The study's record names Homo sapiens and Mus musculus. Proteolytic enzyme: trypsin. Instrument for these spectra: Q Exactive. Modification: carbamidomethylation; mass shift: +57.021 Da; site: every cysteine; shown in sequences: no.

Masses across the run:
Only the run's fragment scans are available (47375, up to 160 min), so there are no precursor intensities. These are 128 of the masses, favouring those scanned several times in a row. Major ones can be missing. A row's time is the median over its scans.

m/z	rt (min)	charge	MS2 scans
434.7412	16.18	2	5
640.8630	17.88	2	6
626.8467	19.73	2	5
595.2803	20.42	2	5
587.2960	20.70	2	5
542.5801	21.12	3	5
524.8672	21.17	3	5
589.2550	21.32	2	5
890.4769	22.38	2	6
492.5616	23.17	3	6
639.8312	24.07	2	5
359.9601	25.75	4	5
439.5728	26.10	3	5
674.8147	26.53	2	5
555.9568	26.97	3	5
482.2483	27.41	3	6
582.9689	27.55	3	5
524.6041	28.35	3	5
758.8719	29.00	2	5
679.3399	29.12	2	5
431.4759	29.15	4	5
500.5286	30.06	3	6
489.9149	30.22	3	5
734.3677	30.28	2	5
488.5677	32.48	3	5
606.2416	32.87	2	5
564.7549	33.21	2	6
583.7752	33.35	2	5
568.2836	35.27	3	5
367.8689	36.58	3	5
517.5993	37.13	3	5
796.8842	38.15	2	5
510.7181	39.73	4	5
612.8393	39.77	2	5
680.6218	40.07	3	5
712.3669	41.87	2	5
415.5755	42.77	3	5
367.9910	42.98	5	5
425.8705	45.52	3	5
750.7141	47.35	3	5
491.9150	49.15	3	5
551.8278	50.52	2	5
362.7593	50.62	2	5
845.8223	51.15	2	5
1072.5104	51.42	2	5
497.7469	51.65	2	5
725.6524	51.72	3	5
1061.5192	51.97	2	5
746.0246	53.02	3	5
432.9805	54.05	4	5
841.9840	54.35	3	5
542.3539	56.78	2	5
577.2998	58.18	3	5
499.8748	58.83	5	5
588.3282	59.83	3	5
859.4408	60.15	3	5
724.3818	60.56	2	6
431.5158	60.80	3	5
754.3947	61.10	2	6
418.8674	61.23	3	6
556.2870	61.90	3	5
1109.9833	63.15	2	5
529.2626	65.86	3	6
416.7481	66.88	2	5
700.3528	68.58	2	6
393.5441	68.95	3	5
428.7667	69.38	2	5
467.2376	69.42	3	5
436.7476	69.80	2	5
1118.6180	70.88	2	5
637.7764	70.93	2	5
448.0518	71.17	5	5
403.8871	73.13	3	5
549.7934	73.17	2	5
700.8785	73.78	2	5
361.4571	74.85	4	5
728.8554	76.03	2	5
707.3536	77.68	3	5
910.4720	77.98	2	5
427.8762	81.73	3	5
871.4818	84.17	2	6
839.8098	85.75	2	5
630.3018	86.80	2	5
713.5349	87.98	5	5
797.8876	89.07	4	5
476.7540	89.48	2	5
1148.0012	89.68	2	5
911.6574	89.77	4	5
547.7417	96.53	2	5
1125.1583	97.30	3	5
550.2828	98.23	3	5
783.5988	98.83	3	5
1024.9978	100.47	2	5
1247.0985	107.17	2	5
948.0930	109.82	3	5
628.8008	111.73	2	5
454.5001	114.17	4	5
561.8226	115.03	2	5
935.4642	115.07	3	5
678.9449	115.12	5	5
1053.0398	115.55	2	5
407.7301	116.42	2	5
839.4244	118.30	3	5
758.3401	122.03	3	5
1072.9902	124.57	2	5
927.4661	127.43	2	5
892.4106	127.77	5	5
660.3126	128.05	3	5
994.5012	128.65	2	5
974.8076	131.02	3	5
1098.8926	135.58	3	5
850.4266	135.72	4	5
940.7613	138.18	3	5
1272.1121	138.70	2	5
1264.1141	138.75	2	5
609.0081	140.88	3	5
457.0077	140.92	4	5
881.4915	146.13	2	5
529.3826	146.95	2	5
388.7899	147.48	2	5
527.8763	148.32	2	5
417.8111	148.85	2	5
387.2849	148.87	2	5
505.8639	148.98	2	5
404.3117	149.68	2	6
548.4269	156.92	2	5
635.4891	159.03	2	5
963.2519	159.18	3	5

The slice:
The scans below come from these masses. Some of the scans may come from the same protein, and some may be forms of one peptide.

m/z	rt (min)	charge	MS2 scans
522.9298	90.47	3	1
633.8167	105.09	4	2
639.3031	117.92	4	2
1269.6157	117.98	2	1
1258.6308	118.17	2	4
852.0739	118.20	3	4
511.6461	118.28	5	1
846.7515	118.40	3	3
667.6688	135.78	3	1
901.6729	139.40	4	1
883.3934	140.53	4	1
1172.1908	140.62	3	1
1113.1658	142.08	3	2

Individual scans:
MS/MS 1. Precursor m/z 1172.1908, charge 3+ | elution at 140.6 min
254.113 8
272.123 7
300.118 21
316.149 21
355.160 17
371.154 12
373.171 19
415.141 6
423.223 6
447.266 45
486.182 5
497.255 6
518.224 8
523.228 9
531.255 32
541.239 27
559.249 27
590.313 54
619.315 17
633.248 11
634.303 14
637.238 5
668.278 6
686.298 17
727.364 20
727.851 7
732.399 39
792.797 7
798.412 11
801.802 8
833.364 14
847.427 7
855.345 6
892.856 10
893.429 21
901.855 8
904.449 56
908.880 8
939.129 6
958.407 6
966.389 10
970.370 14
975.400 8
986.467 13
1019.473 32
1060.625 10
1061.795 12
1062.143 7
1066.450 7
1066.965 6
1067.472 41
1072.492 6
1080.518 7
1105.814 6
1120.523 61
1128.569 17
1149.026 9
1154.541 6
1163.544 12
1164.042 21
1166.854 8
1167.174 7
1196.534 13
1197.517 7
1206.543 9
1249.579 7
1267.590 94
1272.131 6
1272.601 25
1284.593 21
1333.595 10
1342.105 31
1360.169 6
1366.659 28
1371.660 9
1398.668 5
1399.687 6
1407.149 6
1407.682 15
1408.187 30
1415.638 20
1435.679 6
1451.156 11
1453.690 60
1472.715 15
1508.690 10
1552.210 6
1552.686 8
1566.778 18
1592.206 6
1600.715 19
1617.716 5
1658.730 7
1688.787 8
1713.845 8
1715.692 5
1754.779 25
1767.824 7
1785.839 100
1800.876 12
Identified fragments: 447.27 [y4]; 619.32 [y6]; 732.40 [y7]; 847.43 [y8]; 904.45 [y9]; 1019.47 [y10]; 1120.52 [y11]; 1267.59 [y12]; 634.30 [y12²⁺]; 1366.66 [y13]; 1453.69 [y14]; 1566.78 [y15]; 1713.85 [y16]; 1800.88 [y17]; 1206.54 [y22²⁺]; 1284.59 [y24²⁺]; 316.15 [b3]; 686.30 [b7]; 833.36 [b8]; 1249.58 [y12-H2O]; 1435.68 [y14-H2O]; 300.12 [internal DPS]; 371.15 [internal PSDA]; 373.17 [internal LGDS]; 518.22 [internal PSDAF]
Ranking:
* SLDPSDAFNGVDCNSLSFLSVFTDGDLGDSGKR plus a sodium ion in place of a proton (+21.982 Da), site not determined [probable]
Protein: Clustered mitochondria protein homolog (Cluh, Q5SW19, Mus musculus)

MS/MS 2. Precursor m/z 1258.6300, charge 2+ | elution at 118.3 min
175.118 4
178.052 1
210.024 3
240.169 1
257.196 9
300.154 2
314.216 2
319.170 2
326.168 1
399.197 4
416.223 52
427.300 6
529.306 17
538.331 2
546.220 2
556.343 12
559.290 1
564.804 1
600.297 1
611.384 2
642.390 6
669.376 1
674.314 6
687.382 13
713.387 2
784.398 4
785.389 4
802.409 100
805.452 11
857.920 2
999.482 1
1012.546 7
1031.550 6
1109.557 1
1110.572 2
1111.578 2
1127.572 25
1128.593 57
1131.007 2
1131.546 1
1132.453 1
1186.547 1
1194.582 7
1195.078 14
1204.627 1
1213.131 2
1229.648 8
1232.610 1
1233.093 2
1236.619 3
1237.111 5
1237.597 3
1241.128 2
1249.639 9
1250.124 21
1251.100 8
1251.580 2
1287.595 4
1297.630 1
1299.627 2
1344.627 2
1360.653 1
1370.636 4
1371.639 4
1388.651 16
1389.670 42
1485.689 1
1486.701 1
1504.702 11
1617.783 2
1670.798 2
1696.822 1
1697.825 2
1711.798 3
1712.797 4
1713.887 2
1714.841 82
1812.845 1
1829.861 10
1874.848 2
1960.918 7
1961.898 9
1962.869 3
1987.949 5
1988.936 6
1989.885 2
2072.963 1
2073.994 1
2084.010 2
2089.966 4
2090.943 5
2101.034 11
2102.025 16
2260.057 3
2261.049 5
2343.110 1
Identified fragments: 175.12 [y1]; 319.17 [y3]; 416.22 [y4]; 529.31 [y5]; 642.39 [y6]; 805.45 [y7]; 1031.55 [y9]; 1128.59 [y10]; 1229.65 [y11]; 1389.67 [y12]; 1504.70 [y13]; 1617.78 [y14]; 1714.84 [y15]; 857.92 [y15²⁺]; 1829.86 [y16]; 1960.92 [y17]; 2089.97 [y18]; 2260.06 [y20]; 1194.58 [y21²⁺]; 257.20 [b2]; 314.22 [b3]; 427.30 [b4]; 556.34 [b5]; 687.38 [b6]; 802.41 [b7]; 1012.55 [b9]; 1127.57 [b10]; 1287.60 [b11]; 1388.65 [b12]; 1485.69 [b13]; 1711.80 [b15]; 1874.85 [b16]; 1987.95 [b17]; 2101.03 [b18]; 399.20 [y4-NH3]; 1111.58 [y10-NH3]; 1486.70 [y13-H2O]; 1696.82 [y15-H2O]; 1697.83 [y15-NH3]; 1812.85 [y16-NH3]; 240.17 [b2-NH3]; 538.33 [b5-H2O]; 669.38 [b6-H2O]; 784.40 [b7-H2O]; 785.39 [b7-NH3]; 1109.56 [b10-H2O]; 1370.64 [b12-H2O]; 1371.64 [b12-NH3]; 2084.01 [b18-NH3]; 1360.65 [a12]; 1250.12 [prec-NH3²⁺]; 300.15 [internal GLE]; 326.17 [internal DPI]; 600.30 [internal PPEYI]; 713.39 [internal PPEYIL]; 1195.08 [y21²⁺ 13C]; 1712.80 [b15 13C]; 1988.94 [b17 13C]; 2102.03 [b18 13C]; 2261.05 [y20 13C]
Ranking:
* KKGLEMDPIDCTPPEYILPGSR [secure]
Protein: Clustered mitochondria protein homolog (Cluh, Q5SW19, Mus musculus)

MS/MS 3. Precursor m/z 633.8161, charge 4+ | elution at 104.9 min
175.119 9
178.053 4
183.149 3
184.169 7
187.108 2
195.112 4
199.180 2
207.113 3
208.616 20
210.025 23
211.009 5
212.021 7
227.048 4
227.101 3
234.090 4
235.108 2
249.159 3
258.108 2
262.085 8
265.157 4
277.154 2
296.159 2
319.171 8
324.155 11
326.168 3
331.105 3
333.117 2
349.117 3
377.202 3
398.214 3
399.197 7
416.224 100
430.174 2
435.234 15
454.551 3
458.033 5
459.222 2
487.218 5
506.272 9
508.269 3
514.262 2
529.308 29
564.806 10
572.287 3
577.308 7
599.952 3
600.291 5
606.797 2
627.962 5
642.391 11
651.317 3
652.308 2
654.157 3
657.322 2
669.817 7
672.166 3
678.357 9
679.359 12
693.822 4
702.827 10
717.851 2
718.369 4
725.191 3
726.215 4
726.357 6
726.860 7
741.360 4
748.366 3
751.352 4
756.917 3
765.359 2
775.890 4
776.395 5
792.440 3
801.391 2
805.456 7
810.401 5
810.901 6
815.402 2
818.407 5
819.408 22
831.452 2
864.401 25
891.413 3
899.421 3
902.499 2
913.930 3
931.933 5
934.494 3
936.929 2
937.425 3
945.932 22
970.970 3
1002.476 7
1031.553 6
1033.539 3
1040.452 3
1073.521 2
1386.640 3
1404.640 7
Relative to scan 2, the neutral mass is about 15.99 Da heavier. The peaks in common include scan 2's y1, y3, y4, y5, y6, y7 and y9. Shifted by that mass: that scan's b7 to 818.41, b12 to 1404.64.
Identified fragments: 175.12 [y1]; 319.17 [y3]; 416.22 [y4]; 208.62 [y4²⁺]; 529.31 [y5]; 265.16 [y5²⁺]; 642.39 [y6]; 805.46 [y7]; 934.49 [y8]; 1031.55 [y9]; 564.81 [y10²⁺]; 818.41 [b7]; 572.29 [b10²⁺]; 652.31 [b11²⁺]; 1404.64 [b12]; 702.83 [b12²⁺]; 751.35 [b13²⁺]; 864.40 [b15²⁺]; 945.93 [b16²⁺]; 1002.48 [b17²⁺]; 398.21 [y4-H2O]; 399.20 [y4-NH3]; 1386.64 [b12-H2O]; 693.82 [b12-H2O²⁺]; 936.93 [b16-H2O²⁺]; 937.43 [b16-NH3²⁺]; 195.11 [internal PP]; 227.10 [internal PE]; 234.09 [internal CT-CO]; 249.16 [internal YI-CO]; 262.09 [internal CT]; 277.15 [internal YI]; 296.16 [internal TPP]; 324.16 [internal PPE]; 326.17 [internal DPI]; 487.22 [internal PPEY]
Ranking:
* KKGLEM[Oxidation]DPIDCTPPEYILPGSR [secure]
Protein: Clustered mitochondria protein homolog (Cluh, Q5SW19, Mus musculus)

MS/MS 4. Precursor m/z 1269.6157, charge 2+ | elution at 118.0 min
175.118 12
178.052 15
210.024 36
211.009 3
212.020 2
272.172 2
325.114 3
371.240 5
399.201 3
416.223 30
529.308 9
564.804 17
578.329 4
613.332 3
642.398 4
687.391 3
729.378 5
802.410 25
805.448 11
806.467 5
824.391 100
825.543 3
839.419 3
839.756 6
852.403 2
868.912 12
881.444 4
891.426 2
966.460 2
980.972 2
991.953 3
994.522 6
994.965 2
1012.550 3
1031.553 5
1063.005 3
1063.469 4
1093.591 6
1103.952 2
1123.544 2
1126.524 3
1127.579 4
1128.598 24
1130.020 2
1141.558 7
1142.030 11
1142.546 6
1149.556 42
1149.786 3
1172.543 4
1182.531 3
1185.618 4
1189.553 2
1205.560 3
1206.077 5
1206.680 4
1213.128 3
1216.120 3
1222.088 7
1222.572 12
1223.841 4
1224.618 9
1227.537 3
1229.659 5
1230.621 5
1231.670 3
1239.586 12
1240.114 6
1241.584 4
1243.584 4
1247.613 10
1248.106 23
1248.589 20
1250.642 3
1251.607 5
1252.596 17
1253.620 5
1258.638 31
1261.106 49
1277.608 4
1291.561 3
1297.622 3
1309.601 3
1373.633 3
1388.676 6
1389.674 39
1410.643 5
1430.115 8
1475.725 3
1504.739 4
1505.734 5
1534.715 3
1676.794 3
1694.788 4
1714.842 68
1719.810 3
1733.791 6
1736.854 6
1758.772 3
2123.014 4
Against scan 2, the neutral mass is about 21.97 Da heavier. Recurring here: that scan's y5, y6, y7, y9, y10, y11, y12 and y15. Shifted by that mass: scan 2's b7 to 824.39, b10 to 1149.56, b12 to 1410.64, b15 to 1733.79, b18 to 2123.01.
Identified fragments: 175.12 [y1]; 416.22 [y4]; 529.31 [y5]; 642.40 [y6]; 805.45 [y7]; 1031.55 [y9]; 1128.60 [y10]; 1229.66 [y11]; 1389.67 [y12]; 1504.74 [y13]; 1714.84 [y15]; 991.95 [y17²⁺]; 1205.56 [y21²⁺]; 687.39 [b6]; 824.39 [b7]; 1149.56 [b10]; 1309.60 [b11]; 1410.64 [b12]; 1733.79 [b15]; 2123.01 [b18]; 399.20 [y4-NH3]; 1291.56 [b11-H2O]; 1261.11 [prec-NH3²⁺]; 1505.73 [y13 13C]
Ranking:
* KKGLEMDPIDCTPPEYILPGSR + a sodium ion in place of a proton (+21.982 Da) (site open) [probable]
Protein: Clustered mitochondria protein homolog (Cluh, Q5SW19, Mus musculus)

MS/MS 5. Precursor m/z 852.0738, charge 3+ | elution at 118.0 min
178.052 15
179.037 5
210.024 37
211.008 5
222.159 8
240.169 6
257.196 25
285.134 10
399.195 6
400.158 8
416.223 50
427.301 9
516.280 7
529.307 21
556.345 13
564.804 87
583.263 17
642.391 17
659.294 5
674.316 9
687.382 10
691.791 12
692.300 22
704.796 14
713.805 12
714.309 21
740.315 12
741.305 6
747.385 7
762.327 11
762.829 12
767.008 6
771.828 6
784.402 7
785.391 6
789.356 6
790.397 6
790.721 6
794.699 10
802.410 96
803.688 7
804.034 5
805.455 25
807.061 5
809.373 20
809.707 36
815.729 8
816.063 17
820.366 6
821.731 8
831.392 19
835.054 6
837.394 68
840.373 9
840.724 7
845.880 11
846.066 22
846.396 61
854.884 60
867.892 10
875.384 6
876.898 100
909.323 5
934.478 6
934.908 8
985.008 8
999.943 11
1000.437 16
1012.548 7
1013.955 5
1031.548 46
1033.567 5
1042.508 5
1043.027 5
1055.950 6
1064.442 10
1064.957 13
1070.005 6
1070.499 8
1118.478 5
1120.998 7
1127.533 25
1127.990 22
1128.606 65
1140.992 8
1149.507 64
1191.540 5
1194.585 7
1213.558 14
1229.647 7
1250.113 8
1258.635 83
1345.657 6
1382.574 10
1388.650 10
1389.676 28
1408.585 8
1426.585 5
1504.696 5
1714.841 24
Against scan 2, the neutral mass is about 37.95 Da heavier. Recurring here: that scan's y4, y5, y6, y7, y9, y10, y11 and y12. Shifted by that mass, divided by the ion's charge: that scan's y15²⁺ to 876.90, y21²⁺ to 1213.56.
Identified fragments: 416.22 [y4]; 529.31 [y5]; 642.39 [y6]; 805.46 [y7]; 1031.55 [y9]; 516.28 [y9²⁺]; 1128.61 [y10]; 564.80 [y10²⁺]; 1229.65 [y11]; 1389.68 [y12]; 771.83 [y13²⁺]; 876.90 [y15²⁺]; 999.94 [y17²⁺]; 1064.44 [y18²⁺]; 1121.00 [y19²⁺]; 1149.51 [y20²⁺]; 1213.56 [y21²⁺]; 809.37 [y21³⁺]; 257.20 [b2]; 427.30 [b4]; 556.35 [b5]; 687.38 [b6]; 802.41 [b7]; 1012.55 [b9]; 583.26 [b10²⁺]; 713.81 [b12²⁺]; 762.33 [b13²⁺]; 875.38 [b15²⁺]; 1070.01 [b18²⁺]; 399.20 [y4-NH3]; 762.83 [y13-H2O²⁺]; 867.89 [y15-H2O²⁺]; 1055.95 [y18-NH3²⁺]; 1140.99 [y20-NH3²⁺]; 240.17 [b2-NH3]; 784.40 [b7-H2O]; 785.39 [b7-NH3]; 1408.59 [b12-H2O]; 704.80 [b12-H2O²⁺]; 846.07 [prec-H2O³⁺]; 846.40 [prec-NH3³⁺]; 714.31 [b12²⁺ 13C]; 809.71 [y21³⁺ 13C]; 1000.44 [y17²⁺ 13C]; 1070.50 [b18²⁺ 13C]
Ranking:
* KKGLEMDPIDCTPPEYILPGSR + a potassium ion in place of a proton (+37.956 Da) (site open) [probable]
Protein: Clustered mitochondria protein homolog (Cluh, Q5SW19, Mus musculus)

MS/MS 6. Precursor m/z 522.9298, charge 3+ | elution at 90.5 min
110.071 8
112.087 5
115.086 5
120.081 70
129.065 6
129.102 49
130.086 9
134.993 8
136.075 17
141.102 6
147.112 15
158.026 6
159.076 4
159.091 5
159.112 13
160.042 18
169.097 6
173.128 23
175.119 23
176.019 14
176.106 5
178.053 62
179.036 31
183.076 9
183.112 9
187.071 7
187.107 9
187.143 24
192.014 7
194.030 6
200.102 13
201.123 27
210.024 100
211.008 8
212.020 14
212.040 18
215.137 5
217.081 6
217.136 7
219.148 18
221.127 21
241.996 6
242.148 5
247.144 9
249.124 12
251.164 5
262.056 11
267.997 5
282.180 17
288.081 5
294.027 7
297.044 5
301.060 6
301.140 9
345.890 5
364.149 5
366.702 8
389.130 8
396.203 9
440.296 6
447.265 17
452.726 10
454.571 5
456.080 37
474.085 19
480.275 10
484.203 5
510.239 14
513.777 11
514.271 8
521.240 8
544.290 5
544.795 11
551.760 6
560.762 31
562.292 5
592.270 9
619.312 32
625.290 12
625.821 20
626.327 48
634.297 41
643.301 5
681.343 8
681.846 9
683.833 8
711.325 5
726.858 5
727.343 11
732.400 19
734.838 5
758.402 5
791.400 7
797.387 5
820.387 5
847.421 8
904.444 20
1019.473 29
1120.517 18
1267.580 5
Relative to scan 1, this peptide measures about 1947.78 Da lighter. Recurring here: that scan's y6, y7, y8, y9, y10, y12 and y12²⁺.
Identified fragments: 175.12 [y1]; 562.29 [y5]; 619.31 [y6]; 732.40 [y7]; 366.70 [y7²⁺]; 847.42 [y8]; 904.44 [y9]; 452.73 [y9²⁺]; 1019.47 [y10]; 510.24 [y10²⁺]; 560.76 [y11²⁺]; 1267.58 [y12]; 634.30 [y12²⁺]; 683.83 [y13²⁺]; 727.34 [y14²⁺]; 201.12 [b2]; 1120.52 [b11]; 551.76 [y11-H2O²⁺]; 625.29 [y12-H2O²⁺]; 183.11 [b2-H2O]; 282.18 [b3-H2O]; 173.13 [a2]; 288.08 [internal DGD]; 364.15 [internal FTD]; 389.13 [internal TDGD]; 112.09 [immonium R-NH3]; 120.08 [immonium F]
Ranking:
* LSVFTDGDLGDSGKR [secure]
Protein: Clustered mitochondria protein homolog (Cluh, Q5SW19, Mus musculus)

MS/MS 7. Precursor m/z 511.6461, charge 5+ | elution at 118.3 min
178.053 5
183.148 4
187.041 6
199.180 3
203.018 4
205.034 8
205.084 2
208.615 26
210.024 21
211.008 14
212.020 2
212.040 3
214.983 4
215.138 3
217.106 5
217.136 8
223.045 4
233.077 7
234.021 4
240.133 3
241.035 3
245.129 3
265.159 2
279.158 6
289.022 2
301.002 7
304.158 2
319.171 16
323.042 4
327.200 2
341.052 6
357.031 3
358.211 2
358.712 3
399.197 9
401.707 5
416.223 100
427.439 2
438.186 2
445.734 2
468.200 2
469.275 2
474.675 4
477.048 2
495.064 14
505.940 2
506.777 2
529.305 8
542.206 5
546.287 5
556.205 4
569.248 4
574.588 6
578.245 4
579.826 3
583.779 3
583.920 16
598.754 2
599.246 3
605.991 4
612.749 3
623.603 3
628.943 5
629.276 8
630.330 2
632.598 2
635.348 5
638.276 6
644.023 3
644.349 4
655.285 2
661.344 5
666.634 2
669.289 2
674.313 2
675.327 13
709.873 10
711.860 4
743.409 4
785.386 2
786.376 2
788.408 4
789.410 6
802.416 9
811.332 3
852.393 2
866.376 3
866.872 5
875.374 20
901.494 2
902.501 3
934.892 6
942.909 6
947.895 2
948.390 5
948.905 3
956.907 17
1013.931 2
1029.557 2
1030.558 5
Identified fragments: 319.17 [y3]; 416.22 [y4]; 208.62 [y4²⁺]; 529.31 [y5]; 265.16 [y5²⁺]; 583.78 [y10²⁺]; 802.42 [b7]; 401.71 [b7²⁺]; 506.78 [b9²⁺]; 875.37 [b15²⁺]; 583.92 [b15³⁺]; 956.91 [b16²⁺]; 638.28 [b16³⁺]; 399.20 [y4-NH3]; 785.39 [b7-NH3]; 866.38 [b15-H2O²⁺]; 866.87 [b15-NH3²⁺]; 947.90 [b16-H2O²⁺]; 948.39 [b16-NH3²⁺]
Ranking:
* KKGLEMDPIDCTPPEYILPGSR and a calcium ion in place of two protons (+37.947 Da), position not fixed by the fragments [uncertain]
Protein: Clustered mitochondria protein homolog (Cluh, Q5SW19, Mus musculus), if the peptide is right

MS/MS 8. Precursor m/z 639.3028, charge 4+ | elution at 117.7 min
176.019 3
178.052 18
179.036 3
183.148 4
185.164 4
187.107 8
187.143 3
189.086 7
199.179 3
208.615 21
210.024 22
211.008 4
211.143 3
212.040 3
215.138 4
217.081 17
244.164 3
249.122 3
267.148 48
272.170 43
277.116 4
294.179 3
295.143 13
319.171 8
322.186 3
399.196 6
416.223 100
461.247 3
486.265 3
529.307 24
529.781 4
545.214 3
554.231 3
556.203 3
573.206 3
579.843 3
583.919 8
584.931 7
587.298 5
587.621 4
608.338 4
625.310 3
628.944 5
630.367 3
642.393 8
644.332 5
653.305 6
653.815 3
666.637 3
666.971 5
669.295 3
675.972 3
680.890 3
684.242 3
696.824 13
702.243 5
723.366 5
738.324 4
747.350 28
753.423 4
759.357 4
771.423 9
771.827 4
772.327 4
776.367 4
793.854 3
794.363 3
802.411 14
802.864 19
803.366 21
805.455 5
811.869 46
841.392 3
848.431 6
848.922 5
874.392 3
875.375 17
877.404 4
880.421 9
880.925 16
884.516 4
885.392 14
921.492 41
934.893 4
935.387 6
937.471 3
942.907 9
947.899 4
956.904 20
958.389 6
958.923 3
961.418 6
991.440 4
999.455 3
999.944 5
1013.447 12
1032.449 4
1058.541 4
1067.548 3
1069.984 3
Identified fragments: 319.17 [y3]; 416.22 [y4]; 208.62 [y4²⁺]; 529.31 [y5]; 642.39 [y6]; 805.46 [y7]; 771.83 [y13²⁺]; 802.41 [b7]; 875.38 [b15²⁺]; 583.92 [b15³⁺]; 956.90 [b16²⁺]; 1013.45 [b17²⁺]; 675.97 [b17³⁺]; 1069.98 [b18²⁺]; 399.20 [y4-NH3]; 947.90 [b16-H2O²⁺]; 772.33 [y13²⁺ 13C]
Ranking:
* KKGLEMDPIDCTPPEYILPGSR with a calcium ion in place of two protons (+37.947 Da) (unlocalised) [uncertain]
Protein: Clustered mitochondria protein homolog (Cluh, Q5SW19, Mus musculus), if the peptide is right

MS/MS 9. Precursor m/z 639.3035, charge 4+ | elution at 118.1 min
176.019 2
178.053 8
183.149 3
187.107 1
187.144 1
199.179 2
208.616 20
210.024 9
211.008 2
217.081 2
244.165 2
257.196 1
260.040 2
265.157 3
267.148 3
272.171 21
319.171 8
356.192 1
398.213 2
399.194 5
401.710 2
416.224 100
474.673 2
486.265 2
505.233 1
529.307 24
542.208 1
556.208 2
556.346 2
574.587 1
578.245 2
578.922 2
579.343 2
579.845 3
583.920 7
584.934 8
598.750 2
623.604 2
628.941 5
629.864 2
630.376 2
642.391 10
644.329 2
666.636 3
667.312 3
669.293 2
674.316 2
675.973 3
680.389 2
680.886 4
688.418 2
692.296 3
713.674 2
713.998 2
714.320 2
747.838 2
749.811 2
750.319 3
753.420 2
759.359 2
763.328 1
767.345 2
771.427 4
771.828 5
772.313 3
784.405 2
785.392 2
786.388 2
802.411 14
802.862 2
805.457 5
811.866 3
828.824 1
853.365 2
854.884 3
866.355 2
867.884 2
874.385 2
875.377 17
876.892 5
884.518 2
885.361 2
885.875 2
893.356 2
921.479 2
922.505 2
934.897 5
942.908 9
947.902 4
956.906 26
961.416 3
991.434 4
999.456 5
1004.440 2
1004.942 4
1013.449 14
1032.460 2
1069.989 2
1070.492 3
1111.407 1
Identified fragments: 319.17 [y3]; 416.22 [y4]; 208.62 [y4²⁺]; 529.31 [y5]; 265.16 [y5²⁺]; 642.39 [y6]; 805.46 [y7]; 771.83 [y13²⁺]; 876.89 [y15²⁺]; 257.20 [b2]; 556.35 [b5]; 802.41 [b7]; 401.71 [b7²⁺]; 875.38 [b15²⁺]; 583.92 [b15³⁺]; 956.91 [b16²⁺]; 1013.45 [b17²⁺]; 675.97 [b17³⁺]; 1069.99 [b18²⁺]; 398.21 [y4-H2O]; 399.19 [y4-NH3]; 784.41 [b7-H2O]; 947.90 [b16-H2O²⁺]; 1004.44 [b17-H2O²⁺]; 1004.94 [b17-NH3²⁺]; 1070.49 [b18²⁺ 13C]
Ranking:
* KKGLEMDPIDCTPPEYILPGSR with a calcium ion in place of two protons (+37.947 Da); the site is not settled [uncertain]
Protein: Clustered mitochondria protein homolog (Cluh, Q5SW19, Mus musculus), if the peptide is right

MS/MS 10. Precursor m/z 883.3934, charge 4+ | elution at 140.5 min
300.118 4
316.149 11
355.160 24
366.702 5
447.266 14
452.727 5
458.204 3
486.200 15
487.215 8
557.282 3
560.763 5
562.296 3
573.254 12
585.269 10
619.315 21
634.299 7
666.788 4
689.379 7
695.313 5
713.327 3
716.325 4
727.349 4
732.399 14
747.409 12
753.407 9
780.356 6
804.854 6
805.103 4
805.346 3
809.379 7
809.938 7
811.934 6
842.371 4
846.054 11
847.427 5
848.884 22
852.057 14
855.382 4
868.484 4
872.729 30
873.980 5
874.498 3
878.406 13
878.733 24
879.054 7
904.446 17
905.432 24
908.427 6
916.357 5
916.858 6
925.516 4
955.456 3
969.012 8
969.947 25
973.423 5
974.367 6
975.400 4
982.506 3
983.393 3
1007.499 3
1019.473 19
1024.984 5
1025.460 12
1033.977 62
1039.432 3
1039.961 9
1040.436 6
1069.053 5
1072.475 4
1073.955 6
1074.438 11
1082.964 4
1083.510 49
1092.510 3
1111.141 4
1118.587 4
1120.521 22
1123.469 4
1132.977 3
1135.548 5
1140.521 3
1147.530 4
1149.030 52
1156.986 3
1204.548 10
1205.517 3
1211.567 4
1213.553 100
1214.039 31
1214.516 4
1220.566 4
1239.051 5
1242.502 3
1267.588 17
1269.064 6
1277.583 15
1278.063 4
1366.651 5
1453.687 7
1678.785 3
Identified fragments: 447.27 [y4]; 562.30 [y5]; 619.32 [y6]; 732.40 [y7]; 366.70 [y7²⁺]; 847.43 [y8]; 904.45 [y9]; 452.73 [y9²⁺]; 1019.47 [y10]; 1120.52 [y11]; 560.76 [y11²⁺]; 1267.59 [y12]; 634.30 [y12²⁺]; 1366.65 [y13]; 1453.69 [y14]; 727.35 [y14²⁺]; 1214.52 [y22²⁺]; 1072.48 [y30³⁺]; 316.15 [b3]; 1205.52 [y22-H2O²⁺]
Ranking:
* SLDPSDAFNGVDCNSLSFLSVFTDGDLGDSGKR with a potassium ion in place of a proton (+37.956 Da) (unlocalised) [uncertain]
Protein: Clustered mitochondria protein homolog (Cluh, Q5SW19, Mus musculus), if the peptide is right

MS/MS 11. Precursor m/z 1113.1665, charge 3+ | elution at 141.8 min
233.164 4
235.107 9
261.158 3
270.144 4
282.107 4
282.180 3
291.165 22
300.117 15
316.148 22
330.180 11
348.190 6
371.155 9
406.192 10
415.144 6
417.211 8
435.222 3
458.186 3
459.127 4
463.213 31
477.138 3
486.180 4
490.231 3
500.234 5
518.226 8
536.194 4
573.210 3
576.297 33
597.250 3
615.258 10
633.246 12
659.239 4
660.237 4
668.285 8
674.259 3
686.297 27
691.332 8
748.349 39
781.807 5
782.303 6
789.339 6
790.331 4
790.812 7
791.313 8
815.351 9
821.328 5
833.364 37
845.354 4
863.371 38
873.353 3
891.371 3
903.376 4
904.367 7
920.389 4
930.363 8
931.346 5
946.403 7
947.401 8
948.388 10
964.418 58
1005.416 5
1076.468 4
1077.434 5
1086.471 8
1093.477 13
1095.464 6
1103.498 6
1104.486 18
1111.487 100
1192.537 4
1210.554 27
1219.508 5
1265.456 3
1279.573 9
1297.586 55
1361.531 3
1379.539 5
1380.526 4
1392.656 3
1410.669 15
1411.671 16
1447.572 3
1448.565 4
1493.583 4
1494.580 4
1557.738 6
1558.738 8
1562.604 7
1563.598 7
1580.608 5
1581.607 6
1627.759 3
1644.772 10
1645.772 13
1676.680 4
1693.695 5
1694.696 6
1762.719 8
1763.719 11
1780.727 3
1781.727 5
Against scan 1, this peptide measures about 177.07 Da lighter. The peaks in common include that scan's b3, b7 and b8.
Identified fragments: 291.17 [y3]; 406.19 [y4]; 463.21 [y5]; 576.30 [y6]; 748.35 [y8]; 863.37 [y9]; 964.42 [y10]; 1111.49 [y11]; 1210.55 [y12]; 1297.59 [y13]; 1410.67 [y14]; 1557.74 [y15]; 1644.77 [y16]; 316.15 [b3]; 500.23 [b5]; 615.26 [b6]; 686.30 [b7]; 833.36 [b8]; 948.39 [b9]; 1005.42 [b10]; 1104.49 [b11]; 1219.51 [b12]; 1379.54 [b13]; 1493.58 [b14]; 1580.61 [b15]; 1693.70 [b16]; 1780.73 [b17]; 845.35 [y9-H2O]; 946.40 [y10-H2O]; 947.40 [y10-NH3]; 1093.48 [y11-H2O]; 1192.54 [y12-H2O]; 1279.57 [y13-H2O]; 1392.66 [y14-H2O]; 597.25 [b6-H2O]; 668.29 [b7-H2O]; 815.35 [b8-H2O]; 1086.47 [b11-H2O]; 1361.53 [b13-H2O]; 1562.60 [b15-H2O]; 1563.60 [b15-NH3]; 1676.68 [b16-NH3]; 1762.72 [b17-H2O]; 233.16 [internal FL-CO]; 235.11 [internal SF]; 261.16 [internal FL]; 282.11 [internal DPS-H2O]; 300.12 [internal DPS]; 330.18 [internal LSF-H2O]; 348.19 [internal LSF]; 371.16 [internal PSDA]; 415.14 [internal DPSD]; 435.22 [internal SLSF]; 477.14 [internal DCNS]; 518.23 [internal PSDAF]; 633.25 [internal PSDAFN[Deamidated]]; 1411.67 [y14 13C]; 1494.58 [b14 13C]; 1558.74 [y15 13C]; 1581.61 [b15 13C]; 1645.77 [y16 13C]; 1694.70 [b16 13C]; 1763.72 [b17-H2O 13C]; 1781.73 [b17 13C]
Ranking:
* SLDPSDAFN[Deamidated]GVDCNSLSFLSVFTDGDLGDSGK [secure]
Protein: Clustered mitochondria protein homolog (Cluh, Q5SW19, Mus musculus)

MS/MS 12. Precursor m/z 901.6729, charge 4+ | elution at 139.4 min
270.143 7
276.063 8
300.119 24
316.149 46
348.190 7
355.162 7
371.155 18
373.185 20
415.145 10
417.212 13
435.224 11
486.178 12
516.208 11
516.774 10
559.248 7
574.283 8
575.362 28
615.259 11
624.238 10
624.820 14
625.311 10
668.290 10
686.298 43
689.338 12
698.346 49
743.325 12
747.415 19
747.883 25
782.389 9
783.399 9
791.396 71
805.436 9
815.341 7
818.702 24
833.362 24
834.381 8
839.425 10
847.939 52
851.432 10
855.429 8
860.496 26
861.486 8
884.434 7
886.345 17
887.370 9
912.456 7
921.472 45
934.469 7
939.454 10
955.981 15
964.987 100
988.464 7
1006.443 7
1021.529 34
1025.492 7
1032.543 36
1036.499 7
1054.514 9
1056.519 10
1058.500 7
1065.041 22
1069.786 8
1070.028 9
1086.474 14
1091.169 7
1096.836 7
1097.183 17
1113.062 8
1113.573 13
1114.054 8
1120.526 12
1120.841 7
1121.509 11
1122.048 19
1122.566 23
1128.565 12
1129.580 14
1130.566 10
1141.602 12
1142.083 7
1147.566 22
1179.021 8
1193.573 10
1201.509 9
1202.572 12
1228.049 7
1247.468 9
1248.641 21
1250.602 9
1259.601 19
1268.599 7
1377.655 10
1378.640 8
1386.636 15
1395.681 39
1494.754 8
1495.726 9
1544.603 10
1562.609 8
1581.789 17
Against scan 1, this peptide measures about 89.11 Da heavier. The peaks in common include that scan's b3, b7 and b8.
Identified fragments: 575.36 [y5]; 747.42 [y7]; 860.50 [y8]; 1032.54 [y10]; 516.77 [y10²⁺]; 1147.57 [y11]; 574.28 [y11²⁺]; 624.82 [y12²⁺]; 1395.68 [y13]; 698.35 [y13²⁺]; 1494.75 [y14]; 747.88 [y14²⁺]; 1581.79 [y15]; 791.40 [y15²⁺]; 847.94 [y16²⁺]; 921.47 [y17²⁺]; 964.99 [y18²⁺]; 1021.53 [y19²⁺]; 1065.04 [y20²⁺]; 1122.05 [y21²⁺]; 1259.60 [y23²⁺]; 1096.84 [y31³⁺]; 316.15 [b3]; 615.26 [b6]; 686.30 [b7]; 833.36 [b8]; 1086.47 [b11]; 1201.51 [b12]; 1562.61 [b15]; 1377.66 [y13-H2O]; 1378.64 [y13-NH3]; 689.34 [y13-H2O²⁺]; 782.39 [y15-H2O²⁺]; 839.43 [y16-NH3²⁺]; 912.46 [y17-H2O²⁺]; 955.98 [y18-H2O²⁺]; 1056.52 [y20-NH3²⁺]; 1113.06 [y21-H2O²⁺]; 1113.57 [y21-NH3²⁺]; 1193.57 [y22-NH3²⁺]; 1250.60 [y23-H2O²⁺]; 668.29 [b7-H2O]; 1544.60 [b15-H2O]; 276.06 [internal DC]; 300.12 [internal DPS]; 348.19 [internal LSF]; 371.16 [internal PSDA]; 415.15 [internal DPSD]; 435.22 [internal SLSF]
Ranking:
* SLDPSDAFN[Ammonia-loss]GVDCNSLSFLSVFTDGDLGDSGKRK [favoured]
* SLDPSDAFNGVDCN[Ammonia-loss]SLSFLSVFTDGDLGDSGKRK [outside chance]
The site of the modification is ambiguous.
Protein: Clustered mitochondria protein homolog (Cluh, Q5SW19, Mus musculus), if the peptide is right

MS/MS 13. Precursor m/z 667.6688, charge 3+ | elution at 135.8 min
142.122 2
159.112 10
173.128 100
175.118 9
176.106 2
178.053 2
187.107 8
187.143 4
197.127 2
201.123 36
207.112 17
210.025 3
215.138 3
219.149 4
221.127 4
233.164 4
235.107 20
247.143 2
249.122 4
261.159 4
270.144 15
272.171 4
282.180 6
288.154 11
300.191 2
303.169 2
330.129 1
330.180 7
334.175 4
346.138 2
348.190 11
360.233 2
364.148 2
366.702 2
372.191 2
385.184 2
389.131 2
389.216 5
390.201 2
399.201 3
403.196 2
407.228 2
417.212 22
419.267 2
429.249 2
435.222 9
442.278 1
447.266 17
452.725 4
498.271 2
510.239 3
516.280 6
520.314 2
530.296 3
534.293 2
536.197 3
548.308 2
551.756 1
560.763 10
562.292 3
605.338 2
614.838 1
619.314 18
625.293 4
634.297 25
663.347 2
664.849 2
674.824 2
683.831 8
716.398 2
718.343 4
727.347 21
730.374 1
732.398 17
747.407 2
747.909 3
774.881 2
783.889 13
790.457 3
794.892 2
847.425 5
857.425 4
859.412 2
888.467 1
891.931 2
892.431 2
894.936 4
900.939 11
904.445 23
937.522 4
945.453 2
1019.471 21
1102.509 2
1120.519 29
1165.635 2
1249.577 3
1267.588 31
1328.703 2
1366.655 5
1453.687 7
Against scan 6, this peptide measures about 434.22 Da heavier. Recurring here: that scan's y9²⁺, y10, y10²⁺, y11²⁺, y12, y12²⁺, y13²⁺ and y14²⁺.
Identified fragments: 175.12 [y1]; 360.23 [y3]; 447.27 [y4]; 562.29 [y5]; 619.31 [y6]; 732.40 [y7]; 366.70 [y7²⁺]; 847.43 [y8]; 904.45 [y9]; 452.73 [y9²⁺]; 1019.47 [y10]; 510.24 [y10²⁺]; 1120.52 [y11]; 560.76 [y11²⁺]; 1267.59 [y12]; 634.30 [y12²⁺]; 1366.66 [y13]; 683.83 [y13²⁺]; 1453.69 [y14]; 727.35 [y14²⁺]; 783.89 [y15²⁺]; 857.43 [y16²⁺]; 900.94 [y17²⁺]; 201.12 [b2]; 288.15 [b3]; 435.22 [b4]; 548.31 [b5]; 1102.51 [y11-H2O]; 551.76 [y11-H2O²⁺]; 1249.58 [y12-H2O]; 625.29 [y12-H2O²⁺]; 674.82 [y13-H2O²⁺]; 718.34 [y14-H2O²⁺]; 774.88 [y15-H2O²⁺]; 891.93 [y17-H2O²⁺]; 892.43 [y17-NH3²⁺]; 270.14 [b3-H2O]; 417.21 [b4-H2O]; 530.30 [b5-H2O]; 716.40 [b7-H2O]; 173.13 [a2]; 407.23 [a4]; 520.31 [a5]; 159.11 [internal SV-CO]; 187.11 [internal SV]; 207.11 [internal SF-CO]; 219.15 [internal VF-CO]; 221.13 [internal FT-CO]; 233.16 [internal FL-CO]; 235.11 [internal SF]; 247.14 [internal VF]; 249.12 [internal FT]; 261.16 [internal FL]; 282.18 [internal LSV-H2O]; 300.19 [internal LSV]; 330.18 [internal LSF-H2O]; 334.18 [internal SVF]; 346.14 [internal FTD-H2O]; 348.19 [internal LSF]; 364.15 [internal FTD]; 389.13 [internal TDGD]
Ranking:
* SLSFLSVFTDGDLGDSGKR [secure]
Protein: Clustered mitochondria protein homolog (Cluh, Q5SW19, Mus musculus)

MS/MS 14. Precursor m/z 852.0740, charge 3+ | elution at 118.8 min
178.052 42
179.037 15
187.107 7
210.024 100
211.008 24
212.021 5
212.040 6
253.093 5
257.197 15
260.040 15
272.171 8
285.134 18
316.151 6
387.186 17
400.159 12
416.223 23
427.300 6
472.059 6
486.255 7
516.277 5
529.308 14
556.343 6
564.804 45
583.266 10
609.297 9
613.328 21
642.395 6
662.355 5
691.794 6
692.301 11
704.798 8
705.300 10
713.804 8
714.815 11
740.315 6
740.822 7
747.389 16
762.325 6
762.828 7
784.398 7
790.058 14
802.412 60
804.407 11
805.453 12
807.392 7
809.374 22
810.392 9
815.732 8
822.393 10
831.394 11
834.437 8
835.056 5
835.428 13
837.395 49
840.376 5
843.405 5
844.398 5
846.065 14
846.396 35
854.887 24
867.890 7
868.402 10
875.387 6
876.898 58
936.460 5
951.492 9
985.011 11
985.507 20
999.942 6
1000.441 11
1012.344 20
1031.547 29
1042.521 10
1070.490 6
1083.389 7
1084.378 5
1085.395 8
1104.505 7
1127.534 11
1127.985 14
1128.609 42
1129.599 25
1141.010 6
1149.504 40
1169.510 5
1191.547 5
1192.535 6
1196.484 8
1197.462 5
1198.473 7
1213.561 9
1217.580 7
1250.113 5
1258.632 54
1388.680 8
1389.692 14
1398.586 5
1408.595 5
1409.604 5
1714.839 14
Same precursor as scan 5. A modification may sit on another residue here, which would move the fragments between the two sites. The peaks in common include scan 5's y9²⁺, y10, y10²⁺, y12, y17²⁺, y20²⁺, y21²⁺ and y21³⁺.
Identified fragments: 416.22 [y4]; 529.31 [y5]; 642.40 [y6]; 805.45 [y7]; 1031.55 [y9]; 516.28 [y9²⁺]; 1128.61 [y10]; 564.80 [y10²⁺]; 1389.69 [y12]; 1714.84 [y15]; 999.94 [y17²⁺]; 1149.50 [y20²⁺]; 1213.56 [y21²⁺]; 809.37 [y21³⁺]; 257.20 [b2]; 427.30 [b4]; 556.34 [b5]; 840.38 [b7]; 583.27 [b10²⁺]; 713.80 [b12²⁺]; 762.33 [b13²⁺]; 875.39 [b15²⁺]; 1141.01 [y20-NH3²⁺]; 1408.60 [b12-H2O]; 704.80 [b12-H2O²⁺]; 705.30 [b12-NH3²⁺]; 846.07 [prec-H2O³⁺]; 846.40 [prec-NH3³⁺]; 762.83 [b13²⁺ 13C]; 1000.44 [y17²⁺ 13C]; 1409.60 [b12-H2O 13C]
Ranking:
* KKGLEMDPIDCTPPEYILPGSR plus a potassium ion in place of a proton (+37.956 Da), site not determined [probable]
Protein: Clustered mitochondria protein homolog (Cluh, Q5SW19, Mus musculus)

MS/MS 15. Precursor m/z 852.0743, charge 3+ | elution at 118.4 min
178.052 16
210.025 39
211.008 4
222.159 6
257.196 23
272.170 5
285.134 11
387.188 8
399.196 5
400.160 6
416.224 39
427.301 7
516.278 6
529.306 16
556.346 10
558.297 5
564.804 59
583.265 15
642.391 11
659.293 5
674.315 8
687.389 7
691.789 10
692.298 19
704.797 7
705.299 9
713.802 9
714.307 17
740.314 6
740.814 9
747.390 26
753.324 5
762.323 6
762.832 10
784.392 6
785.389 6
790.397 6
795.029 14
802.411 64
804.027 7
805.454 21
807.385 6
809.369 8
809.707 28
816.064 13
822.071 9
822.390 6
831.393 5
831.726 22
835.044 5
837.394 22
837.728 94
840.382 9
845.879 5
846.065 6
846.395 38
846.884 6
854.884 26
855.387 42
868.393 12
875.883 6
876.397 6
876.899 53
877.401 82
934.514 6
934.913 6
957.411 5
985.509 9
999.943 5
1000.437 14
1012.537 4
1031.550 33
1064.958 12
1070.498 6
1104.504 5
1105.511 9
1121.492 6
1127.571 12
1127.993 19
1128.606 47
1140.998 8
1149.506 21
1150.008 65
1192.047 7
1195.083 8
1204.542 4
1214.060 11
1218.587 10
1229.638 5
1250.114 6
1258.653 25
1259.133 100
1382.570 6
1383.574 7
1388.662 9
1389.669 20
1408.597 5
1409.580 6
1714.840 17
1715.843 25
Same precursor as scan 14 and at about the same time. A modification may sit on another residue here, which would move the fragments between the two sites. The peaks in common include that scan's y9, y9²⁺, y10, y10²⁺, y12, y17²⁺, y20²⁺ and y21³⁺.
Identified fragments: 416.22 [y4]; 529.31 [y5]; 642.39 [y6]; 805.45 [y7]; 934.51 [y8]; 1031.55 [y9]; 516.28 [y9²⁺]; 1128.61 [y10]; 564.80 [y10²⁺]; 1229.64 [y11]; 1389.67 [y12]; 876.90 [y15²⁺]; 999.94 [y17²⁺]; 1149.51 [y20²⁺]; 809.37 [y21³⁺]; 257.20 [b2]; 427.30 [b4]; 556.35 [b5]; 687.39 [b6]; 802.41 [b7]; 1012.54 [b9]; 583.27 [b10²⁺]; 713.80 [b12²⁺]; 762.32 [b13²⁺]; 399.20 [y4-NH3]; 762.83 [y13-H2O²⁺]; 868.39 [y15-NH3²⁺]; 1141.00 [y20-NH3²⁺]; 1204.54 [y21-H2O²⁺]; 784.39 [b7-H2O]; 785.39 [b7-NH3]; 1408.60 [b12-H2O]; 1409.58 [b12-NH3]; 704.80 [b12-H2O²⁺]; 705.30 [b12-NH3²⁺]; 753.32 [b13-H2O²⁺]; 846.07 [prec-H2O³⁺]; 846.40 [prec-NH3³⁺]; 877.40 [y15²⁺ 13C]
Ranking:
* KKGLEMDPIDCTPPEYILPGSR with a potassium ion in place of a proton (+37.956 Da) (unlocalised) [probable]
Protein: Clustered mitochondria protein homolog (Cluh, Q5SW19, Mus musculus)

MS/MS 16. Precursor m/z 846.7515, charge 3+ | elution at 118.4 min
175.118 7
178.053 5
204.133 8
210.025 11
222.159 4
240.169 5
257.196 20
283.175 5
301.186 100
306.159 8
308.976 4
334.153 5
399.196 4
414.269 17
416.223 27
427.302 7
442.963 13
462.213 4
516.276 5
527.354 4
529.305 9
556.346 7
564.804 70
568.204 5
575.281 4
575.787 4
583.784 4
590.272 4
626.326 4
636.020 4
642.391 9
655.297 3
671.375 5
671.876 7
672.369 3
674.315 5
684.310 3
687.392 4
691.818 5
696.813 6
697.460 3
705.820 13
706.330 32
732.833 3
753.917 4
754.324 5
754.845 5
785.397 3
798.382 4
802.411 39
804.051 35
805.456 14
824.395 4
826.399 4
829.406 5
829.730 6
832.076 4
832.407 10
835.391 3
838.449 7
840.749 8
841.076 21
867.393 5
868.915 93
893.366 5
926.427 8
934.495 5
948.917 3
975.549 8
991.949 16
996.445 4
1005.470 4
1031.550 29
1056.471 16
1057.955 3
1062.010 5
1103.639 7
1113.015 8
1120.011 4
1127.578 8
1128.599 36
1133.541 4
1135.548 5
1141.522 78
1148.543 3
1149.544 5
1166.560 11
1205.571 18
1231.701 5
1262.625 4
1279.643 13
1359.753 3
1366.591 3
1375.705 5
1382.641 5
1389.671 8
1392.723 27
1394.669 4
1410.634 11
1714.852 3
Same neutral mass as scan 4, at another charge and at about the same time. A modification may sit on another residue here, which would move the fragments between the two sites. Shared peaks include that scan's y5, y6, y7, y9, y10, y12, y17²⁺ and y21²⁺.
Identified fragments: 175.12 [y1]; 416.22 [y4]; 529.31 [y5]; 642.39 [y6]; 805.46 [y7]; 934.50 [y8]; 1031.55 [y9]; 516.28 [y9²⁺]; 1128.60 [y10]; 564.80 [y10²⁺]; 1389.67 [y12]; 868.92 [y15²⁺]; 926.43 [y16²⁺]; 991.95 [y17²⁺]; 1056.47 [y18²⁺]; 1113.02 [y19²⁺]; 1141.52 [y20²⁺]; 1205.57 [y21²⁺]; 804.05 [y21³⁺]; 257.20 [b2]; 427.30 [b4]; 556.35 [b5]; 802.41 [b7]; 575.28 [b10²⁺]; 655.30 [b11²⁺]; 1410.63 [b12]; 705.82 [b12²⁺]; 867.39 [b15²⁺]; 948.92 [b16²⁺]; 1005.47 [b17²⁺]; 1062.01 [b18²⁺]; 399.20 [y4-NH3]; 754.85 [y13-H2O²⁺]; 240.17 [b2-NH3]; 696.81 [b12-H2O²⁺]; 1382.64 [a12]; 840.75 [prec-H2O³⁺]; 841.08 [prec-NH3³⁺]; 575.79 [b10²⁺ 13C]
Ranking:
* KKGLEMDPIDCTPPEYILPGSR with a sodium ion in place of a proton (+21.982 Da) (unlocalised) [probable]
Protein: Clustered mitochondria protein homolog (Cluh, Q5SW19, Mus musculus)

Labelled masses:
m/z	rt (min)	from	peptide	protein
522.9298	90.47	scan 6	LSVFTDGDLGDSGKR	Cluh
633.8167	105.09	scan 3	KKGLEM[Oxidation]DPIDCTPPEYILPGSR	Cluh
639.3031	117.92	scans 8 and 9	KKGLEMDPIDCTPPEYILPGSR with a calcium ion in place of two protons (+37.947 Da) (unlocalised) (only a guess)	Cluh, if the peptide is right
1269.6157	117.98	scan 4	KKGLEMDPIDCTPPEYILPGSR and a sodium ion in place of a proton (+21.982 Da), position not fixed by the fragments	Cluh
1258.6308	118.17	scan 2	KKGLEMDPIDCTPPEYILPGSR	Cluh
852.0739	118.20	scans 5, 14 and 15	KKGLEMDPIDCTPPEYILPGSR and a potassium ion in place of a proton (+37.956 Da), position not fixed by the fragments	Cluh
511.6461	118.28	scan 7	KKGLEMDPIDCTPPEYILPGSR with a calcium ion in place of two protons (+37.947 Da); the site is not settled (only a guess)	Cluh, if the peptide is right
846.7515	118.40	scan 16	KKGLEMDPIDCTPPEYILPGSR, carrying a sodium ion in place of a proton (+21.982 Da) at an undetermined site	Cluh
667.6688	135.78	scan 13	SLSFLSVFTDGDLGDSGKR	Cluh
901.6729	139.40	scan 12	SLDPSDAFN[Ammonia-loss]GVDCNSLSFLSVFTDGDLGDSGKRK (uncertain)	Cluh, if the peptide is right
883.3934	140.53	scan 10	SLDPSDAFNGVDCNSLSFLSVFTDGDLGDSGKR with a potassium ion in place of a proton (+37.956 Da) (unlocalised) (only a guess)	Cluh, if the peptide is right
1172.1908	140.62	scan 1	SLDPSDAFNGVDCNSLSFLSVFTDGDLGDSGKR, carrying a sodium ion in place of a proton (+21.982 Da) at an undetermined site	Cluh
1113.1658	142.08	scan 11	SLDPSDAFN[Deamidated]GVDCNSLSFLSVFTDGDLGDSGK	Cluh

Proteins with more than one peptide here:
- Scans 1, 2, 3, 4, 5, 6, 11, 13, 14, 15 and 16: 5 peptides of Clustered mitochondria protein homolog (Cluh, Q5SW19, Mus musculus). These scans cover residues 141-195 of its 1315 residues. Scans 7, 8, 9, 10 and 12 may belong here too.